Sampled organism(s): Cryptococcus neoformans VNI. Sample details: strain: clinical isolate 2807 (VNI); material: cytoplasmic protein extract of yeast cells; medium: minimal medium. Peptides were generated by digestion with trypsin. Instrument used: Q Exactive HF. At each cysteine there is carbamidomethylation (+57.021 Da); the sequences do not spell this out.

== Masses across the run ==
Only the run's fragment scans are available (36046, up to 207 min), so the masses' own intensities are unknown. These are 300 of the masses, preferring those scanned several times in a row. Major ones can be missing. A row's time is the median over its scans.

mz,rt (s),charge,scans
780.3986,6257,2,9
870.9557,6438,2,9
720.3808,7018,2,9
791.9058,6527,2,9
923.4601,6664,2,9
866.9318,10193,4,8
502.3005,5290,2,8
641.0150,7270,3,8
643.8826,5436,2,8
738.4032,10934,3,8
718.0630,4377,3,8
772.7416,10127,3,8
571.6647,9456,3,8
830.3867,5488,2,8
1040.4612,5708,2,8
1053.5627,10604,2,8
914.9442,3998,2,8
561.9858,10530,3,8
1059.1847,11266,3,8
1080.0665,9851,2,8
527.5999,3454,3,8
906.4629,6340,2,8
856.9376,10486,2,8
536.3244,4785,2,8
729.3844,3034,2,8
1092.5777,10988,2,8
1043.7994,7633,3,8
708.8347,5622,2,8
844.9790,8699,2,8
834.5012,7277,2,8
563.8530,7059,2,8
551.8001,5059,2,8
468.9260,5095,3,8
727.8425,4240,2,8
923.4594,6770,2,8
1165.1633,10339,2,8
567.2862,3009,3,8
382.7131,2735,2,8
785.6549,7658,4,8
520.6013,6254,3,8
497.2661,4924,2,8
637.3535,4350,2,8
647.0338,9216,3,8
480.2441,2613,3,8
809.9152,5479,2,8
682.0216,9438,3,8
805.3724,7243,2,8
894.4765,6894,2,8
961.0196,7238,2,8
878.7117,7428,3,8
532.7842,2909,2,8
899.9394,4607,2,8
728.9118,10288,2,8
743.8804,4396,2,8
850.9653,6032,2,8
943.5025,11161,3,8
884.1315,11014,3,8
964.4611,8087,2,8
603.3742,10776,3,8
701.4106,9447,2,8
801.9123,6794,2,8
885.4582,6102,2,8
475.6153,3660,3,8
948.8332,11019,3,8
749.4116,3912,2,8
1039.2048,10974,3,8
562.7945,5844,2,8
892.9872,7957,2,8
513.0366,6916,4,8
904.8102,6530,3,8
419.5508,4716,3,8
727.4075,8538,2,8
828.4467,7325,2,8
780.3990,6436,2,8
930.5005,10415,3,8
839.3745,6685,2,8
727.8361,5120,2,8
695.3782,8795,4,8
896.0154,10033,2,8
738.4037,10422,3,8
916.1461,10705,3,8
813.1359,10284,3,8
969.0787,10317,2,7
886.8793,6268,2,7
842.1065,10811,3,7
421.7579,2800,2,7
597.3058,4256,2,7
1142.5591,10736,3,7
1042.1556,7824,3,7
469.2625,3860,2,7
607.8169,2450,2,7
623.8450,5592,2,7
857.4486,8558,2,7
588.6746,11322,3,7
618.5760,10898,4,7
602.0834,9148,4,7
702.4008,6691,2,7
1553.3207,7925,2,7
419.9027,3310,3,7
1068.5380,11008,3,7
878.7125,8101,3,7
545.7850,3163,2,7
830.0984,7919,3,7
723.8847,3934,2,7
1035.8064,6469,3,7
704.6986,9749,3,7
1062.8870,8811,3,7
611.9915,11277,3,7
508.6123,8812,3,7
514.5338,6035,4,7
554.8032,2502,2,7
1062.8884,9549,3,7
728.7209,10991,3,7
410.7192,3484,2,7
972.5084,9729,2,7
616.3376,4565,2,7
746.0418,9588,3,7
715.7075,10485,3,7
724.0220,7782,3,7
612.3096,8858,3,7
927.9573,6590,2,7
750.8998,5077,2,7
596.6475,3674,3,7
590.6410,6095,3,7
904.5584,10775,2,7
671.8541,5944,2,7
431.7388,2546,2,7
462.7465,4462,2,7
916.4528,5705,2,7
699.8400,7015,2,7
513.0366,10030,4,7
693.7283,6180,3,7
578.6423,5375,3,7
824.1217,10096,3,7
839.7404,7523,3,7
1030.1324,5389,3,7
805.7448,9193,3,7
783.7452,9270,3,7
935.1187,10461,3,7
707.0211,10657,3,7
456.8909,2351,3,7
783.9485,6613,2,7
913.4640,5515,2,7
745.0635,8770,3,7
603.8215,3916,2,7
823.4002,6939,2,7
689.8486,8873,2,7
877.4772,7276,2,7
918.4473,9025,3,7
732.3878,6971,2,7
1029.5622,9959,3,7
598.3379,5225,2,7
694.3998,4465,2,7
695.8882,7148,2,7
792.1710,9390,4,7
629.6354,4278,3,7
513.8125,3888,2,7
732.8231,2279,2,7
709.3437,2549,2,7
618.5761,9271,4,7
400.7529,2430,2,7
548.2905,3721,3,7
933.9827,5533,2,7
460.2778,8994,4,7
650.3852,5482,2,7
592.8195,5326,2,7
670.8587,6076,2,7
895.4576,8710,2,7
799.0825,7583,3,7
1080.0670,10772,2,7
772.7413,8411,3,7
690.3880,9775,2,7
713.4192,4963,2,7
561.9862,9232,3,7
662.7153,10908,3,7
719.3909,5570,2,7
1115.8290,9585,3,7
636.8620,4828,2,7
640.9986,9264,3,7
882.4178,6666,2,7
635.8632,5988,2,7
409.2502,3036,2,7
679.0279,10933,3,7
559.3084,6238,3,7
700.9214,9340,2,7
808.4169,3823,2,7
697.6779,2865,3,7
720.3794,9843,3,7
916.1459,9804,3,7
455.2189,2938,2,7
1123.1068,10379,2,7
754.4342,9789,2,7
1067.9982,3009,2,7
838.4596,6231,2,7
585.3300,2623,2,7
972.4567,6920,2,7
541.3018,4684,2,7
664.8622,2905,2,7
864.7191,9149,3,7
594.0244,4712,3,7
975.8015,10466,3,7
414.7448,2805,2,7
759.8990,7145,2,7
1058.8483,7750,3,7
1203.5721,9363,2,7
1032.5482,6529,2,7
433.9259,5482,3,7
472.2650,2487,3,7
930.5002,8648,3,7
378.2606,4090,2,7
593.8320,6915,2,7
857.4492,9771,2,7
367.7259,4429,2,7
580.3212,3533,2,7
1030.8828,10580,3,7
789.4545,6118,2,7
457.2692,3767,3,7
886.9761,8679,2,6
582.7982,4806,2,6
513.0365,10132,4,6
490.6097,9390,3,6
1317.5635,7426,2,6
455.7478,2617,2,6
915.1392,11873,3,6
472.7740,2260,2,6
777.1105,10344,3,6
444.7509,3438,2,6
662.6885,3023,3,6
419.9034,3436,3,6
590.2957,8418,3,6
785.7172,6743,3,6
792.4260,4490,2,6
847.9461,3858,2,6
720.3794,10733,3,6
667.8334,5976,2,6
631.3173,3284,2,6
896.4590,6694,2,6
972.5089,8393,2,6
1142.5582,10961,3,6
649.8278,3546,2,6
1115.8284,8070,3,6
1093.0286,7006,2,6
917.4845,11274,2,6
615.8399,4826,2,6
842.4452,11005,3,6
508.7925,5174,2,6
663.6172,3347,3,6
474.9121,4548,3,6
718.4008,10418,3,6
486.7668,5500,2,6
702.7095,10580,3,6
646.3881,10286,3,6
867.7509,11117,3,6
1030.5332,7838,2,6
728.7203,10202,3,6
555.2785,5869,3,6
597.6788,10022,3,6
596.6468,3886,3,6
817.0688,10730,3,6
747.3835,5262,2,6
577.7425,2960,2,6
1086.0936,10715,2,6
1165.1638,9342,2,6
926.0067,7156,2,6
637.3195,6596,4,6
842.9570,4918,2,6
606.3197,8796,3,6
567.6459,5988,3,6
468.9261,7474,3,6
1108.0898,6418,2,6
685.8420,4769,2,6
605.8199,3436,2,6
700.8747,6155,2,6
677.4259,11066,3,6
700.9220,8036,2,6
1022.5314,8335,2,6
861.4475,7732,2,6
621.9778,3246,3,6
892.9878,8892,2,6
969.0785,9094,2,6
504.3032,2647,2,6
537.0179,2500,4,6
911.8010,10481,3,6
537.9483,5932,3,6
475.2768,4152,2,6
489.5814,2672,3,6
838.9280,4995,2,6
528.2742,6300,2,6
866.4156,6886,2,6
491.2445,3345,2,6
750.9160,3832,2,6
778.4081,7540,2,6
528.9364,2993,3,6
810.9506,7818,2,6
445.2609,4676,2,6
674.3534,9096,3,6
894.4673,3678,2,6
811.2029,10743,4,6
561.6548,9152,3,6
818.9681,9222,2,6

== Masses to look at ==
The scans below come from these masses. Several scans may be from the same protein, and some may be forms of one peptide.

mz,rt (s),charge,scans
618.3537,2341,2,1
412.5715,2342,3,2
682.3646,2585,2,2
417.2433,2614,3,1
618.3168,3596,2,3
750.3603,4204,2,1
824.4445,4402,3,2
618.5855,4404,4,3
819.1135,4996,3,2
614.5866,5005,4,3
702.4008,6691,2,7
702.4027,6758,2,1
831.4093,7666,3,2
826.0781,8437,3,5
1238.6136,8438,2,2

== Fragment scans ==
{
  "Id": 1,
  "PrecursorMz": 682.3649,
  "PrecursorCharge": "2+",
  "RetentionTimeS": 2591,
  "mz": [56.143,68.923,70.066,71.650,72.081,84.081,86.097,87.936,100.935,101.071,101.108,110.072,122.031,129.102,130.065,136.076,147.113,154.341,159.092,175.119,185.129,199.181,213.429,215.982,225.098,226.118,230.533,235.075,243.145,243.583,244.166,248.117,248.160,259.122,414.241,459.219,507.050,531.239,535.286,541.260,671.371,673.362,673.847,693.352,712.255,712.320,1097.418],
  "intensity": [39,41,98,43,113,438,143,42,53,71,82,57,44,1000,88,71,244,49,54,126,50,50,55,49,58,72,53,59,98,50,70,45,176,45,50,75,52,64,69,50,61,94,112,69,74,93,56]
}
Best candidate: KNSEVLGTTWTK
Conf.: confident, 99%
From: Ribose-5-phosphate isomerase (CNAG_01395, J9VJV4)
Ion assignments:
147.113  y1
248.160  y2
535.286  y4
693.352  y6
243.145  b2
459.219  b4
671.371  b6
129.102  y1-H2O
226.118  b2-NH3
541.260  b5-NH3
101.108  a1
673.362  prec-H2O^2
673.847  prec-NH3^2
72.081  immonium V
84.081  immonium K-NH3
86.097  immonium L/I
159.092  immonium W

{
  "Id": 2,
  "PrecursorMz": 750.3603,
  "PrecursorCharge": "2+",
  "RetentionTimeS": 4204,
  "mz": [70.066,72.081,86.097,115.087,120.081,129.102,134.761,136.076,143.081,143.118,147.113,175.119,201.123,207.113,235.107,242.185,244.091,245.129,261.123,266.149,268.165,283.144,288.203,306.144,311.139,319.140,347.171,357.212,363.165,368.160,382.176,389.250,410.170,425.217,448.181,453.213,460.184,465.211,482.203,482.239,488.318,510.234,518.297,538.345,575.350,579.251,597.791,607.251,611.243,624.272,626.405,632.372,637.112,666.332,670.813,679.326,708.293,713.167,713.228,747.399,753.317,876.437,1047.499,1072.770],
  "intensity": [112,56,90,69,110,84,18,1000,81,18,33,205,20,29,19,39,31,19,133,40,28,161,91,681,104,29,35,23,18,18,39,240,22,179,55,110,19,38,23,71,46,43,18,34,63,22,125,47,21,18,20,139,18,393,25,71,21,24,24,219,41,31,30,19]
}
Best candidate: AAYFGNEDGSVTIR
Conf.: confident, 99%
From: Ribose-5-phosphate isomerase (CNAG_01395, J9VJV4)
Ion assignments:
175.119  y1
288.203  y2
389.250  y3
488.318  y4
575.350  y5
632.372  y6
747.399  y7
876.437  y8
1047.499  y10
597.791  y11^2
679.326  y12^2
143.081  b2
306.144  b3
453.213  b4
510.234  b5
624.272  b6
753.317  b7
670.813  y12-NH3^2
607.251  b6-NH3
115.087  a2
425.217  a4
482.239  a5
201.123  internal VT
207.113  internal AY-CO
235.107  internal AY
244.091  internal NE
283.144  internal YF-CO
311.139  internal YF
319.140  internal FGN
368.160  internal YFG
382.176  internal AYF
448.181  internal FGNE
482.203  internal YFGN
72.081  immonium V
86.097  immonium L/I
120.081  immonium F
136.076  immonium Y

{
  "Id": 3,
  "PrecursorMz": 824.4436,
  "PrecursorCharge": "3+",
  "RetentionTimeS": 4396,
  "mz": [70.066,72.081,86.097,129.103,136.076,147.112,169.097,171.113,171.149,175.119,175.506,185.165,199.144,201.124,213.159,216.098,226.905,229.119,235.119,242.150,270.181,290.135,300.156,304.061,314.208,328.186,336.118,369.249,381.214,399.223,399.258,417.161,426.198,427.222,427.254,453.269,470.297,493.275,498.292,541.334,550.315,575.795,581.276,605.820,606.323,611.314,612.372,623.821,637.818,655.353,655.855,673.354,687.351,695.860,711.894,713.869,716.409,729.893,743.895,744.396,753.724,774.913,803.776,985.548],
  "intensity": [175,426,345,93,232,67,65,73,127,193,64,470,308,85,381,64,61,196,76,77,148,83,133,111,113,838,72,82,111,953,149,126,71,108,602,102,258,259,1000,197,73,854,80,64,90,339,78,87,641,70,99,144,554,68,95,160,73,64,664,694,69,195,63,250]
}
Best candidate: VLTNLAHM(+15.99)GSPHVLPSGQAGLSLR
Conf.: fairly confident, 90%
From: Ribose-5-phosphate isomerase (CNAG_01395, J9VJV4)
Ion assignments:
175.119  y1
985.548  y10
493.275  y10^2
716.409  y14^2
753.724  y22^3
213.159  b2
314.208  b3
541.334  b5
612.372  b6
637.818  b12^2
687.351  b13^2
743.895  b14^2
185.165  a2
242.150  internal AGL
70.066  immonium P
72.081  immonium V
86.097  immonium L/I
744.396  b14^2 iso1

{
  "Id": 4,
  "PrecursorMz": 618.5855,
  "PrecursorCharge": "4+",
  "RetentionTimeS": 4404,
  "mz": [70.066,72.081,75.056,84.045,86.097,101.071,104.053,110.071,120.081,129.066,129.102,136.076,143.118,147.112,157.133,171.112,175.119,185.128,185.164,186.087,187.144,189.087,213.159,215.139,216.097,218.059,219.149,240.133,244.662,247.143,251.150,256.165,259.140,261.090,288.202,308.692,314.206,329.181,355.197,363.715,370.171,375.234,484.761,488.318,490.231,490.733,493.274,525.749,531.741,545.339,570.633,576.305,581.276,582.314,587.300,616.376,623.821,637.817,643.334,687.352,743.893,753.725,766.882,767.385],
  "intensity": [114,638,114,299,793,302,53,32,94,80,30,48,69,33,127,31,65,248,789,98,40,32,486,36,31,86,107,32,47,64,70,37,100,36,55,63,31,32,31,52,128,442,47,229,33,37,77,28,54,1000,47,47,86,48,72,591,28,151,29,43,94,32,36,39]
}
Same neutral mass as scan 3, at another charge and at about the same time. Recurring here: scan 3's b2, b3, b12^2, b13^2, b14^2, y1, y10^2 and y22^3.
Best candidate: VLTNLAHM(+15.99)GSPHVLPSGQAGLSLR
Conf.: fairly confident, 90%
From: Ribose-5-phosphate isomerase (CNAG_01395, J9VJV4)
Ion assignments:
175.119  y1
288.202  y2
375.234  y3
488.318  y4
244.662  y4^2
545.339  y5
616.376  y6
308.692  y6^2
493.274  y10^2
753.725  y22^3
213.159  b2
314.206  b3
637.817  b12^2
687.352  b13^2
743.893  b14^2
363.715  y7-H2O^2
484.761  y10-NH3^2
185.164  a2
129.066  internal AG
143.118  internal GL-CO
157.133  internal LA-CO
171.112  internal GL
185.128  internal LA
186.087  internal GQ
187.144  internal LT-CO
215.139  internal LT
216.097  internal TN
329.181  internal LTN
355.197  internal LPSG
370.171  internal PSGQ
70.066  immonium P
72.081  immonium V
84.045  immonium Q-NH3
86.097  immonium L/I
101.071  immonium Q
104.053  immonium M
110.071  immonium H

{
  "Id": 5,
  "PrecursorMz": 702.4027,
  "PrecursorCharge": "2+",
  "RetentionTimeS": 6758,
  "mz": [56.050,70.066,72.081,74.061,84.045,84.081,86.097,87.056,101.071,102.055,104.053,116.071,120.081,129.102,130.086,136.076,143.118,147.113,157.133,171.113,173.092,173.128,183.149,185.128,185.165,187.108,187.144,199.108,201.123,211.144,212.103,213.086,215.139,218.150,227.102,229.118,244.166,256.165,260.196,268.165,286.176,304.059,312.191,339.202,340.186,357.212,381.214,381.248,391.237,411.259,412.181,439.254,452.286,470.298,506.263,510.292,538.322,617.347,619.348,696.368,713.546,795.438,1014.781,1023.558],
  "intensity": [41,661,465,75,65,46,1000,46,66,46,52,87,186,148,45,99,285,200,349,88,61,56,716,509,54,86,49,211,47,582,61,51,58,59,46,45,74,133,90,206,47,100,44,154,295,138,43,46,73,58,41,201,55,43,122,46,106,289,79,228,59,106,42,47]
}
Best candidate: GIPIEVVPFAYAK
Conf.: confident, 99%
From: Ribose-5-phosphate isomerase (CNAG_01395, J9VJV4)
Ion assignments:
147.113  y1
218.150  y2
381.214  y3
696.368  y6
795.438  y7
1023.558  y9
617.347  y11^2
171.113  b2
268.165  b3
381.248  b4
510.292  b5
129.102  y1-H2O
130.086  y1-NH3
201.123  y2-NH3
143.118  a2
183.149  internal IP-CO
211.144  internal IP
229.118  internal EV
340.186  internal PIE
439.254  internal PIEV
538.322  internal PIEVV
70.066  immonium P
72.081  immonium V
84.045  immonium E-H2O
84.081  immonium K-NH3
86.097  immonium L/I
102.055  immonium E
120.081  immonium F
136.076  immonium Y

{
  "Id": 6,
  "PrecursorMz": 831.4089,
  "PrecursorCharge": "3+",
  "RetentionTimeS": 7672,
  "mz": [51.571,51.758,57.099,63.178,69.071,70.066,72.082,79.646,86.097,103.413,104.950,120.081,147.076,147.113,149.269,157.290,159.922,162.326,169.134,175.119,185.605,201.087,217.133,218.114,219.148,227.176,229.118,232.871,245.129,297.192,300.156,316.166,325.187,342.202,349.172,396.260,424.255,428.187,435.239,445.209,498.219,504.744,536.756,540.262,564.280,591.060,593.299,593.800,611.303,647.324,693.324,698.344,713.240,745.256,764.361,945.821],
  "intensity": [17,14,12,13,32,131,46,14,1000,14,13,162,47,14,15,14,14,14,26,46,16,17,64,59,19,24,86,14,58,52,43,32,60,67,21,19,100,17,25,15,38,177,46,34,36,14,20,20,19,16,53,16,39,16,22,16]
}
Best candidate: AGPVVTDNGNFIIDAPFAEELM(+15.99)R
Conf.: fairly confident, 90%
From: Ribose-5-phosphate isomerase (CNAG_01395, J9VJV4)
Ion assignments:
175.119  y1
435.239  y3
564.280  y4
693.324  y5
764.361  y6
504.744  y8^2
540.262  y9^2
325.187  b4
424.255  b5
297.192  a4
396.260  a5
201.087  internal AE
217.133  internal PF-CO
227.176  internal II
229.118  internal ID
245.129  internal PF
300.156  internal IDA
316.166  internal APF
342.202  internal IID
445.209  internal PFAE
70.066  immonium P
72.082  immonium V
86.097  immonium L/I
120.081  immonium F

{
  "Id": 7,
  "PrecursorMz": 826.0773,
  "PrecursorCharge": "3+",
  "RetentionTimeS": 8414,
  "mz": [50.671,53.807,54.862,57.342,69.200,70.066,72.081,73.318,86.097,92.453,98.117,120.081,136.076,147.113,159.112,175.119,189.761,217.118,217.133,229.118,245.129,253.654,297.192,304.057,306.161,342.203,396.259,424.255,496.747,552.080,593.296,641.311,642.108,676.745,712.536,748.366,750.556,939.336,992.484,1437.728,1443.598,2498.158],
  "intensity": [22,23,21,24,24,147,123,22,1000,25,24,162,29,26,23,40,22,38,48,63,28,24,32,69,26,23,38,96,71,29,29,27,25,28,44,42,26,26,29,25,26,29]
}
Relative to scan 6, this peptide measures about 15.99 Da lighter. Shared peaks include scan 6's b5 and y1. Moved by the same mass, divided by the ion's charge: that scan's y6 to 748.366, y8^2 to 496.747.
Best candidate: AGPVVTDNGNFIIDAPFAEELMR
Conf.: tentative, 60%
From: Ribose-5-phosphate isomerase (CNAG_01395, J9VJV4), if the peptide is right
Ion assignments:
175.119  y1
306.161  y2
748.366  y6
992.484  y8
496.747  y8^2
424.255  b5
396.259  a5
217.133  internal PF-CO
229.118  internal ID
245.129  internal PF
342.203  internal IID
70.066  immonium P
72.081  immonium V
86.097  immonium L/I
120.081  immonium F

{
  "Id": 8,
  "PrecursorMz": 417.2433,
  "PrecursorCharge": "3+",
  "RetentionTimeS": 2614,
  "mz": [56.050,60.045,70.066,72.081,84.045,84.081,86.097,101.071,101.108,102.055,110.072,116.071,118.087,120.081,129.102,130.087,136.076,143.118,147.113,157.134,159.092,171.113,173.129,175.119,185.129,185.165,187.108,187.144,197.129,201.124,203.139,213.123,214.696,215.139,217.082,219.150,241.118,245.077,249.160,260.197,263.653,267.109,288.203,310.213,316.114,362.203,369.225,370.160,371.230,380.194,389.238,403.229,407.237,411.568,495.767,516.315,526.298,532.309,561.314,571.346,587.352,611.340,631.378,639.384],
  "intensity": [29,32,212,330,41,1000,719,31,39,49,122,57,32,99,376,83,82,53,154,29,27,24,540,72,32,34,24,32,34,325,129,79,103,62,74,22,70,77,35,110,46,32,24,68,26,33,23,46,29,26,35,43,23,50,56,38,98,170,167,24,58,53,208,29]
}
Best candidate: KPE(+14.02)ELLHEIK
Conf.: tentative, 45%
Other contenders: KPEE(+14.02)LLHEIK (tentative, 45%)
From: Ribose-5-phosphate isomerase (CNAG_01395, J9VJV4)
Ion assignments (top candidate):
147.113  y1
260.197  y2
389.238  y3
526.298  y4
263.653  y4^2
639.384  y5
561.314  y9^2
611.340  b5
495.767  b8^2
129.102  y1-H2O
130.087  y1-NH3
371.230  y3-H2O
241.118  b4-NH3^2
101.108  a1
411.568  prec-NH3^3
370.160  internal PE(+14.02)E
380.194  internal LHE
70.066  immonium P
84.045  immonium E-H2O
84.081  immonium K-NH3
86.097  immonium L/I
102.055  immonium E
110.072  immonium H

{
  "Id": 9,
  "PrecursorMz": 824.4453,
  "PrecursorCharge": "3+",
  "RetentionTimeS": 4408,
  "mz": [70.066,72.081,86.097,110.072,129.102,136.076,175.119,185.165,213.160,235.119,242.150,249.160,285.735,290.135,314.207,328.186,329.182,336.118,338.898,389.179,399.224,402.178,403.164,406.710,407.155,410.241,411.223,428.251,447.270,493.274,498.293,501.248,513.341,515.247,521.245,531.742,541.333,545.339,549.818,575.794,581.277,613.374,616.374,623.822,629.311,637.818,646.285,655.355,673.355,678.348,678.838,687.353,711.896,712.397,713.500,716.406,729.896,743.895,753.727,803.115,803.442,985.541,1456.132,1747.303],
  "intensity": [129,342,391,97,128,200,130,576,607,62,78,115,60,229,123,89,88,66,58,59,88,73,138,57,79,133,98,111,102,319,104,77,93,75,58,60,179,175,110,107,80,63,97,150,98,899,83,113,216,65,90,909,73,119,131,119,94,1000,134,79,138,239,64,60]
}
The same neutral mass as scan 4, at another charge and at about the same time. Recurring here: scan 4's b12^2, b13^2, b14^2, y1, y5, y6, y10^2 and y22^3.
Best candidate: VLTNLAHM(+15.99)GSPHVLPSGQAGLSLR
Conf.: fairly confident, 90%
From: Ribose-5-phosphate isomerase (CNAG_01395, J9VJV4)
Ion assignments:
175.119  y1
545.339  y5
616.374  y6
985.541  y10
493.274  y10^2
549.818  y11^2
716.406  y14^2
753.727  y22^3
213.160  b2
314.207  b3
428.251  b4
541.333  b5
637.818  b12^2
687.353  b13^2
743.895  b14^2
410.241  b4-H2O
411.223  b4-NH3
629.311  b12-NH3^2
678.348  b13-H2O^2
678.838  b13-NH3^2
185.165  a2
513.341  a5
803.115  prec-CH4SO^3
235.119  internal PH
242.150  internal AGL
329.182  internal LTN
447.270  internal PHVL
70.066  immonium P
72.081  immonium V
86.097  immonium L/I
110.072  immonium H

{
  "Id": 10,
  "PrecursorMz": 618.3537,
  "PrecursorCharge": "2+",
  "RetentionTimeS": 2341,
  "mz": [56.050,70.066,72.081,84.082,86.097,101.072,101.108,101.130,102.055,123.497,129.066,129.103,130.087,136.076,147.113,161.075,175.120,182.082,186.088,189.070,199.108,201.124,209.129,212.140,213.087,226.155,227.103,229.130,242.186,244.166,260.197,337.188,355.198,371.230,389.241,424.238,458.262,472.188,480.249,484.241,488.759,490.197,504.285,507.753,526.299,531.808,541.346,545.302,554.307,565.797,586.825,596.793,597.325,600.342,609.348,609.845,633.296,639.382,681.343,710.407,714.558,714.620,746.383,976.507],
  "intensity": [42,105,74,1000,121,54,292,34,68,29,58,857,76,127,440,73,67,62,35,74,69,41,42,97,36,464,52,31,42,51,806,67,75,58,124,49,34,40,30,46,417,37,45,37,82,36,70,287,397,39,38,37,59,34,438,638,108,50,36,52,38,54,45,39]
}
Best candidate: KPEELLHEIK
Conf.: confident, 99%
From: Ribose-5-phosphate isomerase (CNAG_01395, J9VJV4)
Ion assignments:
147.113  y1
260.197  y2
389.241  y3
526.299  y4
639.382  y5
554.307  y9^2
226.155  b2
355.198  b3
484.241  b4
597.325  b5
710.407  b6
424.238  b7^2
976.507  b8
488.759  b8^2
545.302  b9^2
129.103  y1-H2O
130.087  y1-NH3
242.186  y2-H2O
371.230  y3-H2O
209.129  b2-NH3
337.188  b3-H2O
480.249  b8-NH3^2
101.108  a1
609.348  prec-H2O^2
609.845  prec-NH3^2
199.108  internal PE-CO
227.103  internal PE
70.066  immonium P
84.082  immonium K-NH3
86.097  immonium L/I
102.055  immonium E

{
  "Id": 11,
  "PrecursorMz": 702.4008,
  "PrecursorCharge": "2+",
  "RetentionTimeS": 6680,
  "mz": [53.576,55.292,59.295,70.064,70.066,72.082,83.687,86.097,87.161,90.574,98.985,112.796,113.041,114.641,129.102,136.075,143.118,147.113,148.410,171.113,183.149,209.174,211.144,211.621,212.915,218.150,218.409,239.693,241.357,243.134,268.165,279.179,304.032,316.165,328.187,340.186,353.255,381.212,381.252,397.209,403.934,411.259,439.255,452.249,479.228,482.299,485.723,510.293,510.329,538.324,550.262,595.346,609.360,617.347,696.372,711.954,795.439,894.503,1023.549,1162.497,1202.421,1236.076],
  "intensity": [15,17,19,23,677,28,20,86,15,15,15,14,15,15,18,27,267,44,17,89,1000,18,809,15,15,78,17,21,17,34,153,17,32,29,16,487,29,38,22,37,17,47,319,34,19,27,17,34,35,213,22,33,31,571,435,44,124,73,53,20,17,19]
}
Same precursor as scan 5. Shared peaks include scan 5's b5, y1, y2, y3, y6, y7, y9 and y11^2.
Best candidate: GIPIEVVPFAYAK
Conf.: confident, 99%
From: Ribose-5-phosphate isomerase (CNAG_01395, J9VJV4)
Ion assignments:
147.113  y1
218.150  y2
381.212  y3
452.249  y4
696.372  y6
795.439  y7
894.503  y8
1023.549  y9
617.347  y11^2
171.113  b2
268.165  b3
381.252  b4
510.293  b5
609.360  b6
129.102  y1-H2O
143.118  a2
353.255  a4
482.299  a5
183.149  internal IP-CO
211.144  internal IP
243.134  internal IE
316.165  internal PFA
328.187  internal EVV
340.186  internal PIE
439.255  internal PIEV
479.228  internal PFAY
538.324  internal PIEVV
550.262  internal PFAYA
70.066  immonium P
72.082  immonium V
86.097  immonium L/I
136.075  immonium Y

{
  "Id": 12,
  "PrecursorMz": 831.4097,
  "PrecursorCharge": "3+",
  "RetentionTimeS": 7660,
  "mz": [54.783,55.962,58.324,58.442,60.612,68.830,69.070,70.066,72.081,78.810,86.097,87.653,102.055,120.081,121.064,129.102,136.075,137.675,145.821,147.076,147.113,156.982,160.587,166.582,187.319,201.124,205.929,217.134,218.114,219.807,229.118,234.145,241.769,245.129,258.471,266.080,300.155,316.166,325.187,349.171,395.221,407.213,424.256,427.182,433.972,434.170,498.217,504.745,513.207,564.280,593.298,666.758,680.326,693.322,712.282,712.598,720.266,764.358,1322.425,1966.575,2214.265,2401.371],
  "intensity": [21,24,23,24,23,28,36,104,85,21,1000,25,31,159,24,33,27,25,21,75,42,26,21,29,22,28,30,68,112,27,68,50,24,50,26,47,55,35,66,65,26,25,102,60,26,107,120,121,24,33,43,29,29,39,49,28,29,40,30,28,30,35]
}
The same precursor as scan 6 and at about the same time. Shared peaks include that scan's b4, b5, y4, y5, y6 and y8^2.
Best candidate: AGPVVTDNGNFIIDAPFAEELM(+15.99)R
Conf.: fairly confident, 90%
From: Ribose-5-phosphate isomerase (CNAG_01395, J9VJV4)
Ion assignments:
564.280  y4
693.322  y5
764.358  y6
504.745  y8^2
325.187  b4
424.256  b5
201.124  internal VT
217.134  internal PF-CO
229.118  internal ID
245.129  internal PF
300.155  internal IDA
316.166  internal APF
70.066  immonium P
72.081  immonium V
86.097  immonium L/I
102.055  immonium E
120.081  immonium F

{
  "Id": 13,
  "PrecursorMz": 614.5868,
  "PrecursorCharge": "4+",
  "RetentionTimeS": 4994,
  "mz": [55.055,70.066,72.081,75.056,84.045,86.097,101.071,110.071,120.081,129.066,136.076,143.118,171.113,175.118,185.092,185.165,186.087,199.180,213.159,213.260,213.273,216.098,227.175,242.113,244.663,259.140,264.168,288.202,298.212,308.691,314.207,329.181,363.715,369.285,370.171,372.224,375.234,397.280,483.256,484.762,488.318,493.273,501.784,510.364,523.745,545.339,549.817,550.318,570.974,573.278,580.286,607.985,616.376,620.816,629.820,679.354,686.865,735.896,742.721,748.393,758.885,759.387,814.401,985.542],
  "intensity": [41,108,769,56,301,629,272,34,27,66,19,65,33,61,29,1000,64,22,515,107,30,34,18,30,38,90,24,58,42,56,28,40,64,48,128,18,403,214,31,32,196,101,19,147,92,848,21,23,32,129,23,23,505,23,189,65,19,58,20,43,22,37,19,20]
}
Against scan 3, this peptide measures about 15.99 Da lighter. Recurring here: scan 3's b2, b3, y1, y10 and y10^2. Moved by the same mass, divided by the ion's charge: scan 3's b12^2 to 629.820, b13^2 to 679.354, b14^2 to 735.896, y22^3 to 748.393.
Best candidate: VLTNLAHMGSPHVLPSGQAGLSLR
Conf.: fairly confident, 90%
From: Ribose-5-phosphate isomerase (CNAG_01395, J9VJV4)
Ion assignments:
175.118  y1
288.202  y2
375.234  y3
488.318  y4
244.663  y4^2
545.339  y5
616.376  y6
308.691  y6^2
985.542  y10
493.273  y10^2
549.817  y11^2
748.393  y22^3
213.159  b2
314.207  b3
629.820  b12^2
679.354  b13^2
735.896  b14^2
264.168  y5-H2O^2
363.715  y7-H2O^2
484.762  y10-NH3^2
620.816  b12-H2O^2
185.165  a2
129.066  internal AG
143.118  internal GL-CO
171.113  internal GL
185.092  internal SP
186.087  internal GQ
216.098  internal TN
242.113  internal GSP
329.181  internal LTN
370.171  internal PSGQ
70.066  immonium P
72.081  immonium V
84.045  immonium Q-NH3
86.097  immonium L/I
101.071  immonium Q
110.071  immonium H
550.318  y11^2 iso1

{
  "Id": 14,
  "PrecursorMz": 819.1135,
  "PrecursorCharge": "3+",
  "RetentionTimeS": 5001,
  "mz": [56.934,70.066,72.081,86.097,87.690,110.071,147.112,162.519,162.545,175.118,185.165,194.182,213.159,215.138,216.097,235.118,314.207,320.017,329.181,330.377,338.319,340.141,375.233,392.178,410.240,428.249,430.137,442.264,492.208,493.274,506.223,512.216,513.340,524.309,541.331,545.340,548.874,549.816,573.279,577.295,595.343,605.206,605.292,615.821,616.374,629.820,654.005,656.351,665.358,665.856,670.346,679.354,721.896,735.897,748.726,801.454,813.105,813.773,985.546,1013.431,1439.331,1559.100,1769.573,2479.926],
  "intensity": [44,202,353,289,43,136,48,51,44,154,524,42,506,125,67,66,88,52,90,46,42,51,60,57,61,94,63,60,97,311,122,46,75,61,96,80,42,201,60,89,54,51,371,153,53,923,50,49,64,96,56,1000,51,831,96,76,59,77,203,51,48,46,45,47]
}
The same neutral mass as scan 13, at another charge and at about the same time. Shared peaks include scan 13's b14^2, y1, y3, y5, y6, y10, y10^2 and y11^2.
Best candidate: VLTNLAHMGSPHVLPSGQAGLSLR
Conf.: confident, 99%
From: Ribose-5-phosphate isomerase (CNAG_01395, J9VJV4)
Ion assignments:
175.118  y1
375.233  y3
545.340  y5
616.374  y6
801.454  y8
985.546  y10
493.274  y10^2
549.816  y11^2
213.159  b2
314.207  b3
428.249  b4
541.331  b5
629.820  b12^2
679.354  b13^2
735.897  b14^2
410.240  b4-H2O
524.309  b5-NH3
595.343  b6-NH3
670.346  b13-H2O^2
185.165  a2
513.340  a5
813.105  prec-H2O^3
215.138  internal LT
216.097  internal TN
235.118  internal PH
329.181  internal LTN
340.141  internal AHM
442.264  internal LTNL
70.066  immonium P
72.081  immonium V
86.097  immonium L/I
110.071  immonium H

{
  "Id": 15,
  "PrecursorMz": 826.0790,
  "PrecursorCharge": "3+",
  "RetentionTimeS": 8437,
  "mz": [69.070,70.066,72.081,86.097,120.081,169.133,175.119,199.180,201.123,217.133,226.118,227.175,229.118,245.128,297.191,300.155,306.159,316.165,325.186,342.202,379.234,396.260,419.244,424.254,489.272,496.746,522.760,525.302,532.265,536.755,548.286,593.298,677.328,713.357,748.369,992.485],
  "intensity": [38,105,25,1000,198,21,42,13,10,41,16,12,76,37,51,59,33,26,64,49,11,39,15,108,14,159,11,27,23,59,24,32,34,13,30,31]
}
Against scan 6, this peptide measures about 15.99 Da lighter. Shared peaks include that scan's b4, b5 and y1. Shifted by that mass, divided by the ion's charge: that scan's y3 to 419.244, y4 to 548.286, y5 to 677.328, y6 to 748.369, y8^2 to 496.746.
Best candidate: AGPVVTDNGNFIIDAPFAEELMR
Conf.: confident, 99%
From: Ribose-5-phosphate isomerase (CNAG_01395, J9VJV4)
Ion assignments:
175.119  y1
306.159  y2
419.244  y3
548.286  y4
677.328  y5
748.369  y6
992.485  y8
496.746  y8^2
532.265  y9^2
226.118  b3
325.186  b4
424.254  b5
525.302  b6
297.191  a4
396.260  a5
199.180  internal II-CO
201.123  internal VT
217.133  internal PF-CO
227.175  internal II
229.118  internal ID
245.128  internal PF
300.155  internal IDA
316.165  internal APF
342.202  internal IID
489.272  internal FIID
70.066  immonium P
72.081  immonium V
86.097  immonium L/I
120.081  immonium F

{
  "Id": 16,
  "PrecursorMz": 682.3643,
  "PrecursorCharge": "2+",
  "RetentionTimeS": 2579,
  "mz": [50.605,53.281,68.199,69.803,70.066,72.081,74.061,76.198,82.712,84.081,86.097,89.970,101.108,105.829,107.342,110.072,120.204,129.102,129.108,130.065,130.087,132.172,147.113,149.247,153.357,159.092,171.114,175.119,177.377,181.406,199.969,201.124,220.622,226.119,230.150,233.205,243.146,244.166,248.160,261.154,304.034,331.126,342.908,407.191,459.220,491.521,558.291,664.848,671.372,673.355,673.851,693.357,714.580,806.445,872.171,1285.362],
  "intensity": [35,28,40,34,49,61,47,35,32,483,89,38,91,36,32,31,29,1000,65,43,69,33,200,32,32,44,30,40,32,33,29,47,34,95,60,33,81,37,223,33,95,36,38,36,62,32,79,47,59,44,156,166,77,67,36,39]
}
Same precursor as scan 1 and at about the same time. The peaks in common include that scan's b2, b4, b6, y1, y2 and y6.
Best candidate: KNSEVLGTTWTK
Conf.: confident, 99%
From: Ribose-5-phosphate isomerase (CNAG_01395, J9VJV4)
Ion assignments:
147.113  y1
248.160  y2
693.357  y6
806.445  y7
243.146  b2
459.220  b4
558.291  b5
671.372  b6
129.102  y1-H2O
130.087  y1-NH3
230.150  y2-H2O
226.119  b2-NH3
101.108  a1
673.355  prec-H2O^2
673.851  prec-NH3^2
331.126  internal NSE
72.081  immonium V
74.061  immonium T
84.081  immonium K-NH3
86.097  immonium L/I
159.092  immonium W

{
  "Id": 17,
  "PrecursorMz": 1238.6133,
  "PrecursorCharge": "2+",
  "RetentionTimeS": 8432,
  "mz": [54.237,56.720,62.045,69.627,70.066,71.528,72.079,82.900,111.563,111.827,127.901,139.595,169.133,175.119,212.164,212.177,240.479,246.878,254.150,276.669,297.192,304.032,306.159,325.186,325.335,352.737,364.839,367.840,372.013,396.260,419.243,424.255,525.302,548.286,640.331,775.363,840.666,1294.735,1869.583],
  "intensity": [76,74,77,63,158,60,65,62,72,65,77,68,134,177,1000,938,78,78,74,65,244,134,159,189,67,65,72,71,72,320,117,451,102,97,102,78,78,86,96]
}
Same neutral mass as scan 15, at another charge and at about the same time. The peaks in common include scan 15's b4, b5, b6, y1, y2, y3 and y4.
Best candidate: AGPVVTDNGNFIIDAPFAEELMR
Conf.: fairly confident, 90%
From: Ribose-5-phosphate isomerase (CNAG_01395, J9VJV4)
Ion assignments:
175.119  y1
306.159  y2
419.243  y3
548.286  y4
325.186  b4
424.255  b5
525.302  b6
640.331  b7
297.192  a4
396.260  a5
254.150  internal GPV
70.066  immonium P
72.079  immonium V

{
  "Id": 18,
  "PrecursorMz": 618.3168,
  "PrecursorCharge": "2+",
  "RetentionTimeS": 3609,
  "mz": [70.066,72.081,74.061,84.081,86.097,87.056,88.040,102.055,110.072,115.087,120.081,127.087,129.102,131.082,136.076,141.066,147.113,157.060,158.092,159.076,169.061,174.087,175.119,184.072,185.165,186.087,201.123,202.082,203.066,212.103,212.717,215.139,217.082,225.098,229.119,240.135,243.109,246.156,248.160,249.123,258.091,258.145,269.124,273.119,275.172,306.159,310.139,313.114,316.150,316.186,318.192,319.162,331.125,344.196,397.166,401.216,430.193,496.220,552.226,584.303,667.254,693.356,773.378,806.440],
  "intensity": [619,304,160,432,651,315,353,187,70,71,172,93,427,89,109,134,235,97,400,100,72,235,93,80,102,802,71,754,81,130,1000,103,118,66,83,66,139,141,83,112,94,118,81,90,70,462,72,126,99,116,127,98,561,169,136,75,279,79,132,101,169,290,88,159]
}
Against scan 16, this peptide measures about 128.10 Da lighter. Recurring here: that scan's y1, y2, y6 and y7. Moved by the same mass: scan 16's b4 to 331.125 (b3 here), b5 to 430.193 (b4 here).
Best candidate: NSEVLGTTWTK
Conf.: confident, 99%
From: Ribose-5-phosphate isomerase (CNAG_01395, J9VJV4)
Ion assignments:
147.113  y1
248.160  y2
693.356  y6
806.440  y7
202.082  b2
331.125  b3
430.193  b4
129.102  y1-H2O
184.072  b2-H2O
313.114  b3-H2O
87.056  a1
174.087  a2
316.150  internal SEV
72.081  immonium V
74.061  immonium T
84.081  immonium K-NH3
86.097  immonium L/I
102.055  immonium E

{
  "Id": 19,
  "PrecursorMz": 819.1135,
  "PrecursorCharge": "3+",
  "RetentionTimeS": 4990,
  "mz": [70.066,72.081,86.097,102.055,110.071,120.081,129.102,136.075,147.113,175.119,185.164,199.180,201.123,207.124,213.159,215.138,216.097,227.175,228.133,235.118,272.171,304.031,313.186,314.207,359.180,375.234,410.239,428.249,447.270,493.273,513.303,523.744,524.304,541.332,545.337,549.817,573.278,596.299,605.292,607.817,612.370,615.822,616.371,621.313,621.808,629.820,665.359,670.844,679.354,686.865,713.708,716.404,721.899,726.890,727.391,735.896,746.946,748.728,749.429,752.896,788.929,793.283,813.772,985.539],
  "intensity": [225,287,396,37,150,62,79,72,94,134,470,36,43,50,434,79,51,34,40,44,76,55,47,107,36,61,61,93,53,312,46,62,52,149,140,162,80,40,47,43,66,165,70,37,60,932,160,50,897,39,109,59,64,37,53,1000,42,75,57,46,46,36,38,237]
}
The same precursor as scan 14 and at about the same time. The peaks in common include scan 14's b14^2, y1, y3, y5, y6, y10, y10^2 and y11^2.
Best candidate: VLTNLAHMGSPHVLPSGQAGLSLR
Conf.: confident, 99%
From: Ribose-5-phosphate isomerase (CNAG_01395, J9VJV4)
Ion assignments:
175.119  y1
375.234  y3
545.337  y5
616.371  y6
985.539  y10
493.273  y10^2
549.817  y11^2
716.404  y14^2
213.159  b2
314.207  b3
428.249  b4
541.332  b5
612.370  b6
749.429  b7
629.820  b12^2
679.354  b13^2
735.896  b14^2
410.239  b4-H2O
524.304  b5-NH3
621.313  b12-NH3^2
670.844  b13-NH3^2
726.890  b14-H2O^2
185.164  a2
201.123  internal LS
207.124  internal PH-CO
215.138  internal LT
216.097  internal TN
228.133  internal NL
235.118  internal PH
447.270  internal PHVL
70.066  immonium P
72.081  immonium V
86.097  immonium L/I
110.071  immonium H
727.391  b14-H2O^2 iso1

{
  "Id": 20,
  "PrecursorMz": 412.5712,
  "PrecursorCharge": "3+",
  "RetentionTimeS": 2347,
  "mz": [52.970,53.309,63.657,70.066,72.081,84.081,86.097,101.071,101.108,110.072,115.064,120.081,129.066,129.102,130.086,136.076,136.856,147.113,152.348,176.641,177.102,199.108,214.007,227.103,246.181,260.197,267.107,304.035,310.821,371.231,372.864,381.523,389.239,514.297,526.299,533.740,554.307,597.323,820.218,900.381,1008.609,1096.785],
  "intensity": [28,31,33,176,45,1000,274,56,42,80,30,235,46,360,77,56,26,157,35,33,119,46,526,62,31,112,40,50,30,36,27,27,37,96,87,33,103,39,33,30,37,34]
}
The same neutral mass as scan 10, at another charge and at about the same time. Shared peaks include scan 10's b5, y1, y2, y3, y4 and y9^2.
Best candidate: KPEELLHEIK
Conf.: confident, 99%
From: Ribose-5-phosphate isomerase (CNAG_01395, J9VJV4)
Ion assignments:
147.113  y1
260.197  y2
389.239  y3
526.299  y4
554.307  y9^2
597.323  b5
129.102  y1-H2O
130.086  y1-NH3
371.231  y3-H2O
101.108  a1
70.066  immonium P
84.081  immonium K-NH3
86.097  immonium L/I
110.072  immonium H

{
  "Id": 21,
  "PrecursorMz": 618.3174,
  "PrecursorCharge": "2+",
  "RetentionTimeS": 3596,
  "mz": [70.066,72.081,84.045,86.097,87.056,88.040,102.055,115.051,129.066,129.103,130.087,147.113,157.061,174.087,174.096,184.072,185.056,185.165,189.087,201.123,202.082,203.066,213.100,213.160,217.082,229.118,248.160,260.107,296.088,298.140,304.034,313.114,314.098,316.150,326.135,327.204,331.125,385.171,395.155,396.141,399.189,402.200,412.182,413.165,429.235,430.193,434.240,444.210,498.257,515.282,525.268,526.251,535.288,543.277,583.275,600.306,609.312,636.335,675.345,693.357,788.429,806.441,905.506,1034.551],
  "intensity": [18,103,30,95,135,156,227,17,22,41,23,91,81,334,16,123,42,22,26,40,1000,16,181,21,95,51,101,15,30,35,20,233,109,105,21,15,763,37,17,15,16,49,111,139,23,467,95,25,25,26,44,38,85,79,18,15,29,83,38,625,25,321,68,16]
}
The same precursor as scan 18 and at about the same time. Shared peaks include that scan's b2, b3, b4, y1, y2, y6 and y7.
Best candidate: NSEVLGTTWTK
Conf.: confident, 99%
From: Ribose-5-phosphate isomerase (CNAG_01395, J9VJV4)
Ion assignments:
147.113  y1
248.160  y2
434.240  y3
535.288  y4
636.335  y5
693.357  y6
806.441  y7
905.506  y8
1034.551  y9
202.082  b2
331.125  b3
430.193  b4
543.277  b5
129.103  y1-H2O
130.087  y1-NH3
675.345  y6-H2O
788.429  y7-H2O
184.072  b2-H2O
185.056  b2-NH3
313.114  b3-H2O
314.098  b3-NH3
412.182  b4-H2O
413.165  b4-NH3
525.268  b5-H2O
526.251  b5-NH3
583.275  b6-NH3
87.056  a1
174.087  a2
402.200  a4
515.282  a5
609.312  prec-H2O^2
185.165  internal VL-CO
189.087  internal SE-CO
201.123  internal EV-CO
213.160  internal VL
217.082  internal SE
229.118  internal EV
298.140  internal SEV-H2O
316.150  internal SEV
429.235  internal SEVL
72.081  immonium V
84.045  immonium E-H2O
86.097  immonium L/I
102.055  immonium E

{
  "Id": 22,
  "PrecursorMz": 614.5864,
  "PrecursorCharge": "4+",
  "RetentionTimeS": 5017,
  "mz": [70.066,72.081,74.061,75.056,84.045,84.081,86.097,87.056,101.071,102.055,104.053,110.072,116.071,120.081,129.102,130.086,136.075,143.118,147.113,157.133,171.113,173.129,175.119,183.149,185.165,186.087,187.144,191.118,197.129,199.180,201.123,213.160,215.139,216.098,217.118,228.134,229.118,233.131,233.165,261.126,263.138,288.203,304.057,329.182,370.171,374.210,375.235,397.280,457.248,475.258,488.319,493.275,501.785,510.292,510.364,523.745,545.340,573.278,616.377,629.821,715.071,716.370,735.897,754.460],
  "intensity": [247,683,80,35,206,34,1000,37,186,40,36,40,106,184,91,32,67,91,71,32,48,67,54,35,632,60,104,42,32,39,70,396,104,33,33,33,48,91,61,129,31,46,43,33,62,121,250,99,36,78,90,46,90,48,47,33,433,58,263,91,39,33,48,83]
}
Same precursor as scan 13 and at about the same time. Shared peaks include that scan's b14^2, y1, y2, y3, y4, y5, y6 and y10^2.
Best candidate: VLTNLAHMGSPHVLPSGQAGLSLR
Conf.: fairly confident, 90%
From: Ribose-5-phosphate isomerase (CNAG_01395, J9VJV4)
Ion assignments:
175.119  y1
288.203  y2
375.235  y3
488.319  y4
545.340  y5
616.377  y6
493.275  y10^2
213.160  b2
629.821  b12^2
735.897  b14^2
185.165  a2
143.118  internal GL-CO
171.113  internal GL
173.129  internal LS-CO
186.087  internal GQ
187.144  internal LT-CO
197.129  internal LT-H2O
201.123  internal LS
215.139  internal LT
216.098  internal TN
228.134  internal NL
329.182  internal LTN
370.171  internal PSGQ
70.066  immonium P
72.081  immonium V
74.061  immonium T
84.045  immonium Q-NH3
86.097  immonium L/I
87.056  immonium N
101.071  immonium Q
104.053  immonium M
110.072  immonium H

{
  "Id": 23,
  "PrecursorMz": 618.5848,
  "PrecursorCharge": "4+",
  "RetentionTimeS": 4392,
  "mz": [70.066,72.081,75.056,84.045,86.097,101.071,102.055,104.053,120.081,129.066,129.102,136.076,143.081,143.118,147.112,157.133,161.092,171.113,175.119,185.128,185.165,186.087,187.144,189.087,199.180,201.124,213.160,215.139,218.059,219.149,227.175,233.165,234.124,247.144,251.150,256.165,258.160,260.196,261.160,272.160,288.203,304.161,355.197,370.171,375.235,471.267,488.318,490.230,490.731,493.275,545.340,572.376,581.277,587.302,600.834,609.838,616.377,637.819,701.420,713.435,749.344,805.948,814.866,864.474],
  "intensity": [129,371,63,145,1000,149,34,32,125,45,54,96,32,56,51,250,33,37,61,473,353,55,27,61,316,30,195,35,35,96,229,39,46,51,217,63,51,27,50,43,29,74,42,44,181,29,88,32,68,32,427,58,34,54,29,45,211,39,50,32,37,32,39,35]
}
Same neutral mass as scan 3, at another charge and at about the same time. Recurring here: scan 3's b2, b12^2, y1 and y10^2.
Best candidate: VLTNLAHM(+15.99)GSPHVLPSGQAGLSLR
Conf.: fairly confident, 90%
From: Ribose-5-phosphate isomerase (CNAG_01395, J9VJV4)
Ion assignments:
175.119  y1
288.203  y2
375.235  y3
488.318  y4
545.340  y5
616.377  y6
493.275  y10^2
213.160  b2
637.819  b12^2
185.165  a2
129.066  internal AG
143.118  internal GL-CO
157.133  internal LA-CO
171.113  internal GL
185.128  internal LA
186.087  internal GQ
187.144  internal LT-CO
201.124  internal LS
215.139  internal LT
355.197  internal LPSG
370.171  internal PSGQ
70.066  immonium P
72.081  immonium V
84.045  immonium Q-NH3
86.097  immonium L/I
101.071  immonium Q
104.053  immonium M

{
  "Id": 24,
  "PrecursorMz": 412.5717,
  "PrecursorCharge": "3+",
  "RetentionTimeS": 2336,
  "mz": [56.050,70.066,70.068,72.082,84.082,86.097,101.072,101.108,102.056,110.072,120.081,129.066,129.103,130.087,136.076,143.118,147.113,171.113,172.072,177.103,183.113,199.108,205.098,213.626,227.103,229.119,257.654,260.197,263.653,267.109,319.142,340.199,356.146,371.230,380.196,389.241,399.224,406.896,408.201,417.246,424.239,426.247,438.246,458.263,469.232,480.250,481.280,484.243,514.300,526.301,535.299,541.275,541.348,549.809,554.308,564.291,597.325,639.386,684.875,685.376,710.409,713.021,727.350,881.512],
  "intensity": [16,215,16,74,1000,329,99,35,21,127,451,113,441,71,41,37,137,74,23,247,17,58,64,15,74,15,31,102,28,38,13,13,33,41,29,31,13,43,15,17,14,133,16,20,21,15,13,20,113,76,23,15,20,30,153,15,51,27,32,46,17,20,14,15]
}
The same neutral mass as scan 10, at another charge and at about the same time. The peaks in common include scan 10's b6, b7^2, y1, y2, y3, y4, y5 and y9^2.
Best candidate: KPEELLHEIK
Conf.: confident, 99%
From: Ribose-5-phosphate isomerase (CNAG_01395, J9VJV4)
Ion assignments:
147.113  y1
260.197  y2
389.241  y3
526.301  y4
263.653  y4^2
639.386  y5
881.512  y7
554.308  y9^2
484.243  b4
597.325  b5
710.409  b6
424.239  b7^2
129.103  y1-H2O
130.087  y1-NH3
371.230  y3-H2O
480.250  b8-NH3^2
101.108  a1
406.896  prec-NH3^3
356.146  internal PEE
380.196  internal LHE
469.232  internal PEEL
70.066  immonium P
84.082  immonium K-NH3
86.097  immonium L/I
102.056  immonium E
110.072  immonium H

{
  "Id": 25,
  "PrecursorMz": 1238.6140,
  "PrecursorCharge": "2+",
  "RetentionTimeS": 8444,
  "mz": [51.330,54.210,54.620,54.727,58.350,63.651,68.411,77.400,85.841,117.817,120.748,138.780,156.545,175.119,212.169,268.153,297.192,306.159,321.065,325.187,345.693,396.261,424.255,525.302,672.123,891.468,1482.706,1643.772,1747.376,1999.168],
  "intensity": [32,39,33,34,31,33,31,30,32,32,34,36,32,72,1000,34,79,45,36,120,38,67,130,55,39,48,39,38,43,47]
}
The same precursor as scan 17 and at about the same time. The peaks in common include scan 17's b4, b5, b6, y1 and y2.
Best candidate: AGPVVTDNGNFIIDAPFAEELMR
Conf.: tentative, 60%
From: Ribose-5-phosphate isomerase (CNAG_01395, J9VJV4), if the peptide is right
Ion assignments:
175.119  y1
306.159  y2
325.187  b4
424.255  b5
525.302  b6
297.192  a4
396.261  a5

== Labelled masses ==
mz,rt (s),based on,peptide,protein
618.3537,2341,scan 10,KPEELLHEIK,Ribose-5-phosphate isomerase (J9VJV4)
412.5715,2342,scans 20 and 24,KPEELLHEIK,Ribose-5-phosphate isomerase (J9VJV4)
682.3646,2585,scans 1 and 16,KNSEVLGTTWTK,Ribose-5-phosphate isomerase (J9VJV4)
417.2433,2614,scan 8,KPE(+14.02)ELLHEIK (site uncertain),Ribose-5-phosphate isomerase (J9VJV4)
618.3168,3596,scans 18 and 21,NSEVLGTTWTK,Ribose-5-phosphate isomerase (J9VJV4)
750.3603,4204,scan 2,AAYFGNEDGSVTIR,Ribose-5-phosphate isomerase (J9VJV4)
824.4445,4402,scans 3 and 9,VLTNLAHM(+15.99)GSPHVLPSGQAGLSLR,Ribose-5-phosphate isomerase (J9VJV4)
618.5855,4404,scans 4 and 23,VLTNLAHM(+15.99)GSPHVLPSGQAGLSLR,Ribose-5-phosphate isomerase (J9VJV4)
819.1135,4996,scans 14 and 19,VLTNLAHMGSPHVLPSGQAGLSLR,Ribose-5-phosphate isomerase (J9VJV4)
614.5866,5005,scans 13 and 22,VLTNLAHMGSPHVLPSGQAGLSLR,Ribose-5-phosphate isomerase (J9VJV4)
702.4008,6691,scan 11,GIPIEVVPFAYAK,Ribose-5-phosphate isomerase (J9VJV4)
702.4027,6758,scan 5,GIPIEVVPFAYAK,Ribose-5-phosphate isomerase (J9VJV4)
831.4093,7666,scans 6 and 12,AGPVVTDNGNFIIDAPFAEELM(+15.99)R,Ribose-5-phosphate isomerase (J9VJV4)
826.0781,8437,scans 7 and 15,AGPVVTDNGNFIIDAPFAEELMR,Ribose-5-phosphate isomerase (J9VJV4)
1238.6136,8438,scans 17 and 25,AGPVVTDNGNFIIDAPFAEELMR,Ribose-5-phosphate isomerase (J9VJV4)

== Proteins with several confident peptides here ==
- Scans 1, 2, 3, 4, 5, 6, 8, 9, 10, 11, 12, 13, 14, 15, 16, 17, 18, 19, 20, 21, 22, 23 and 24: 7 peptides of Ribose-5-phosphate isomerase (CNAG_01395, J9VJV4). These scans cover residues 177-225, 231-263 and 280-293 of its 302 residues. Scans 7 and 25 may belong here too.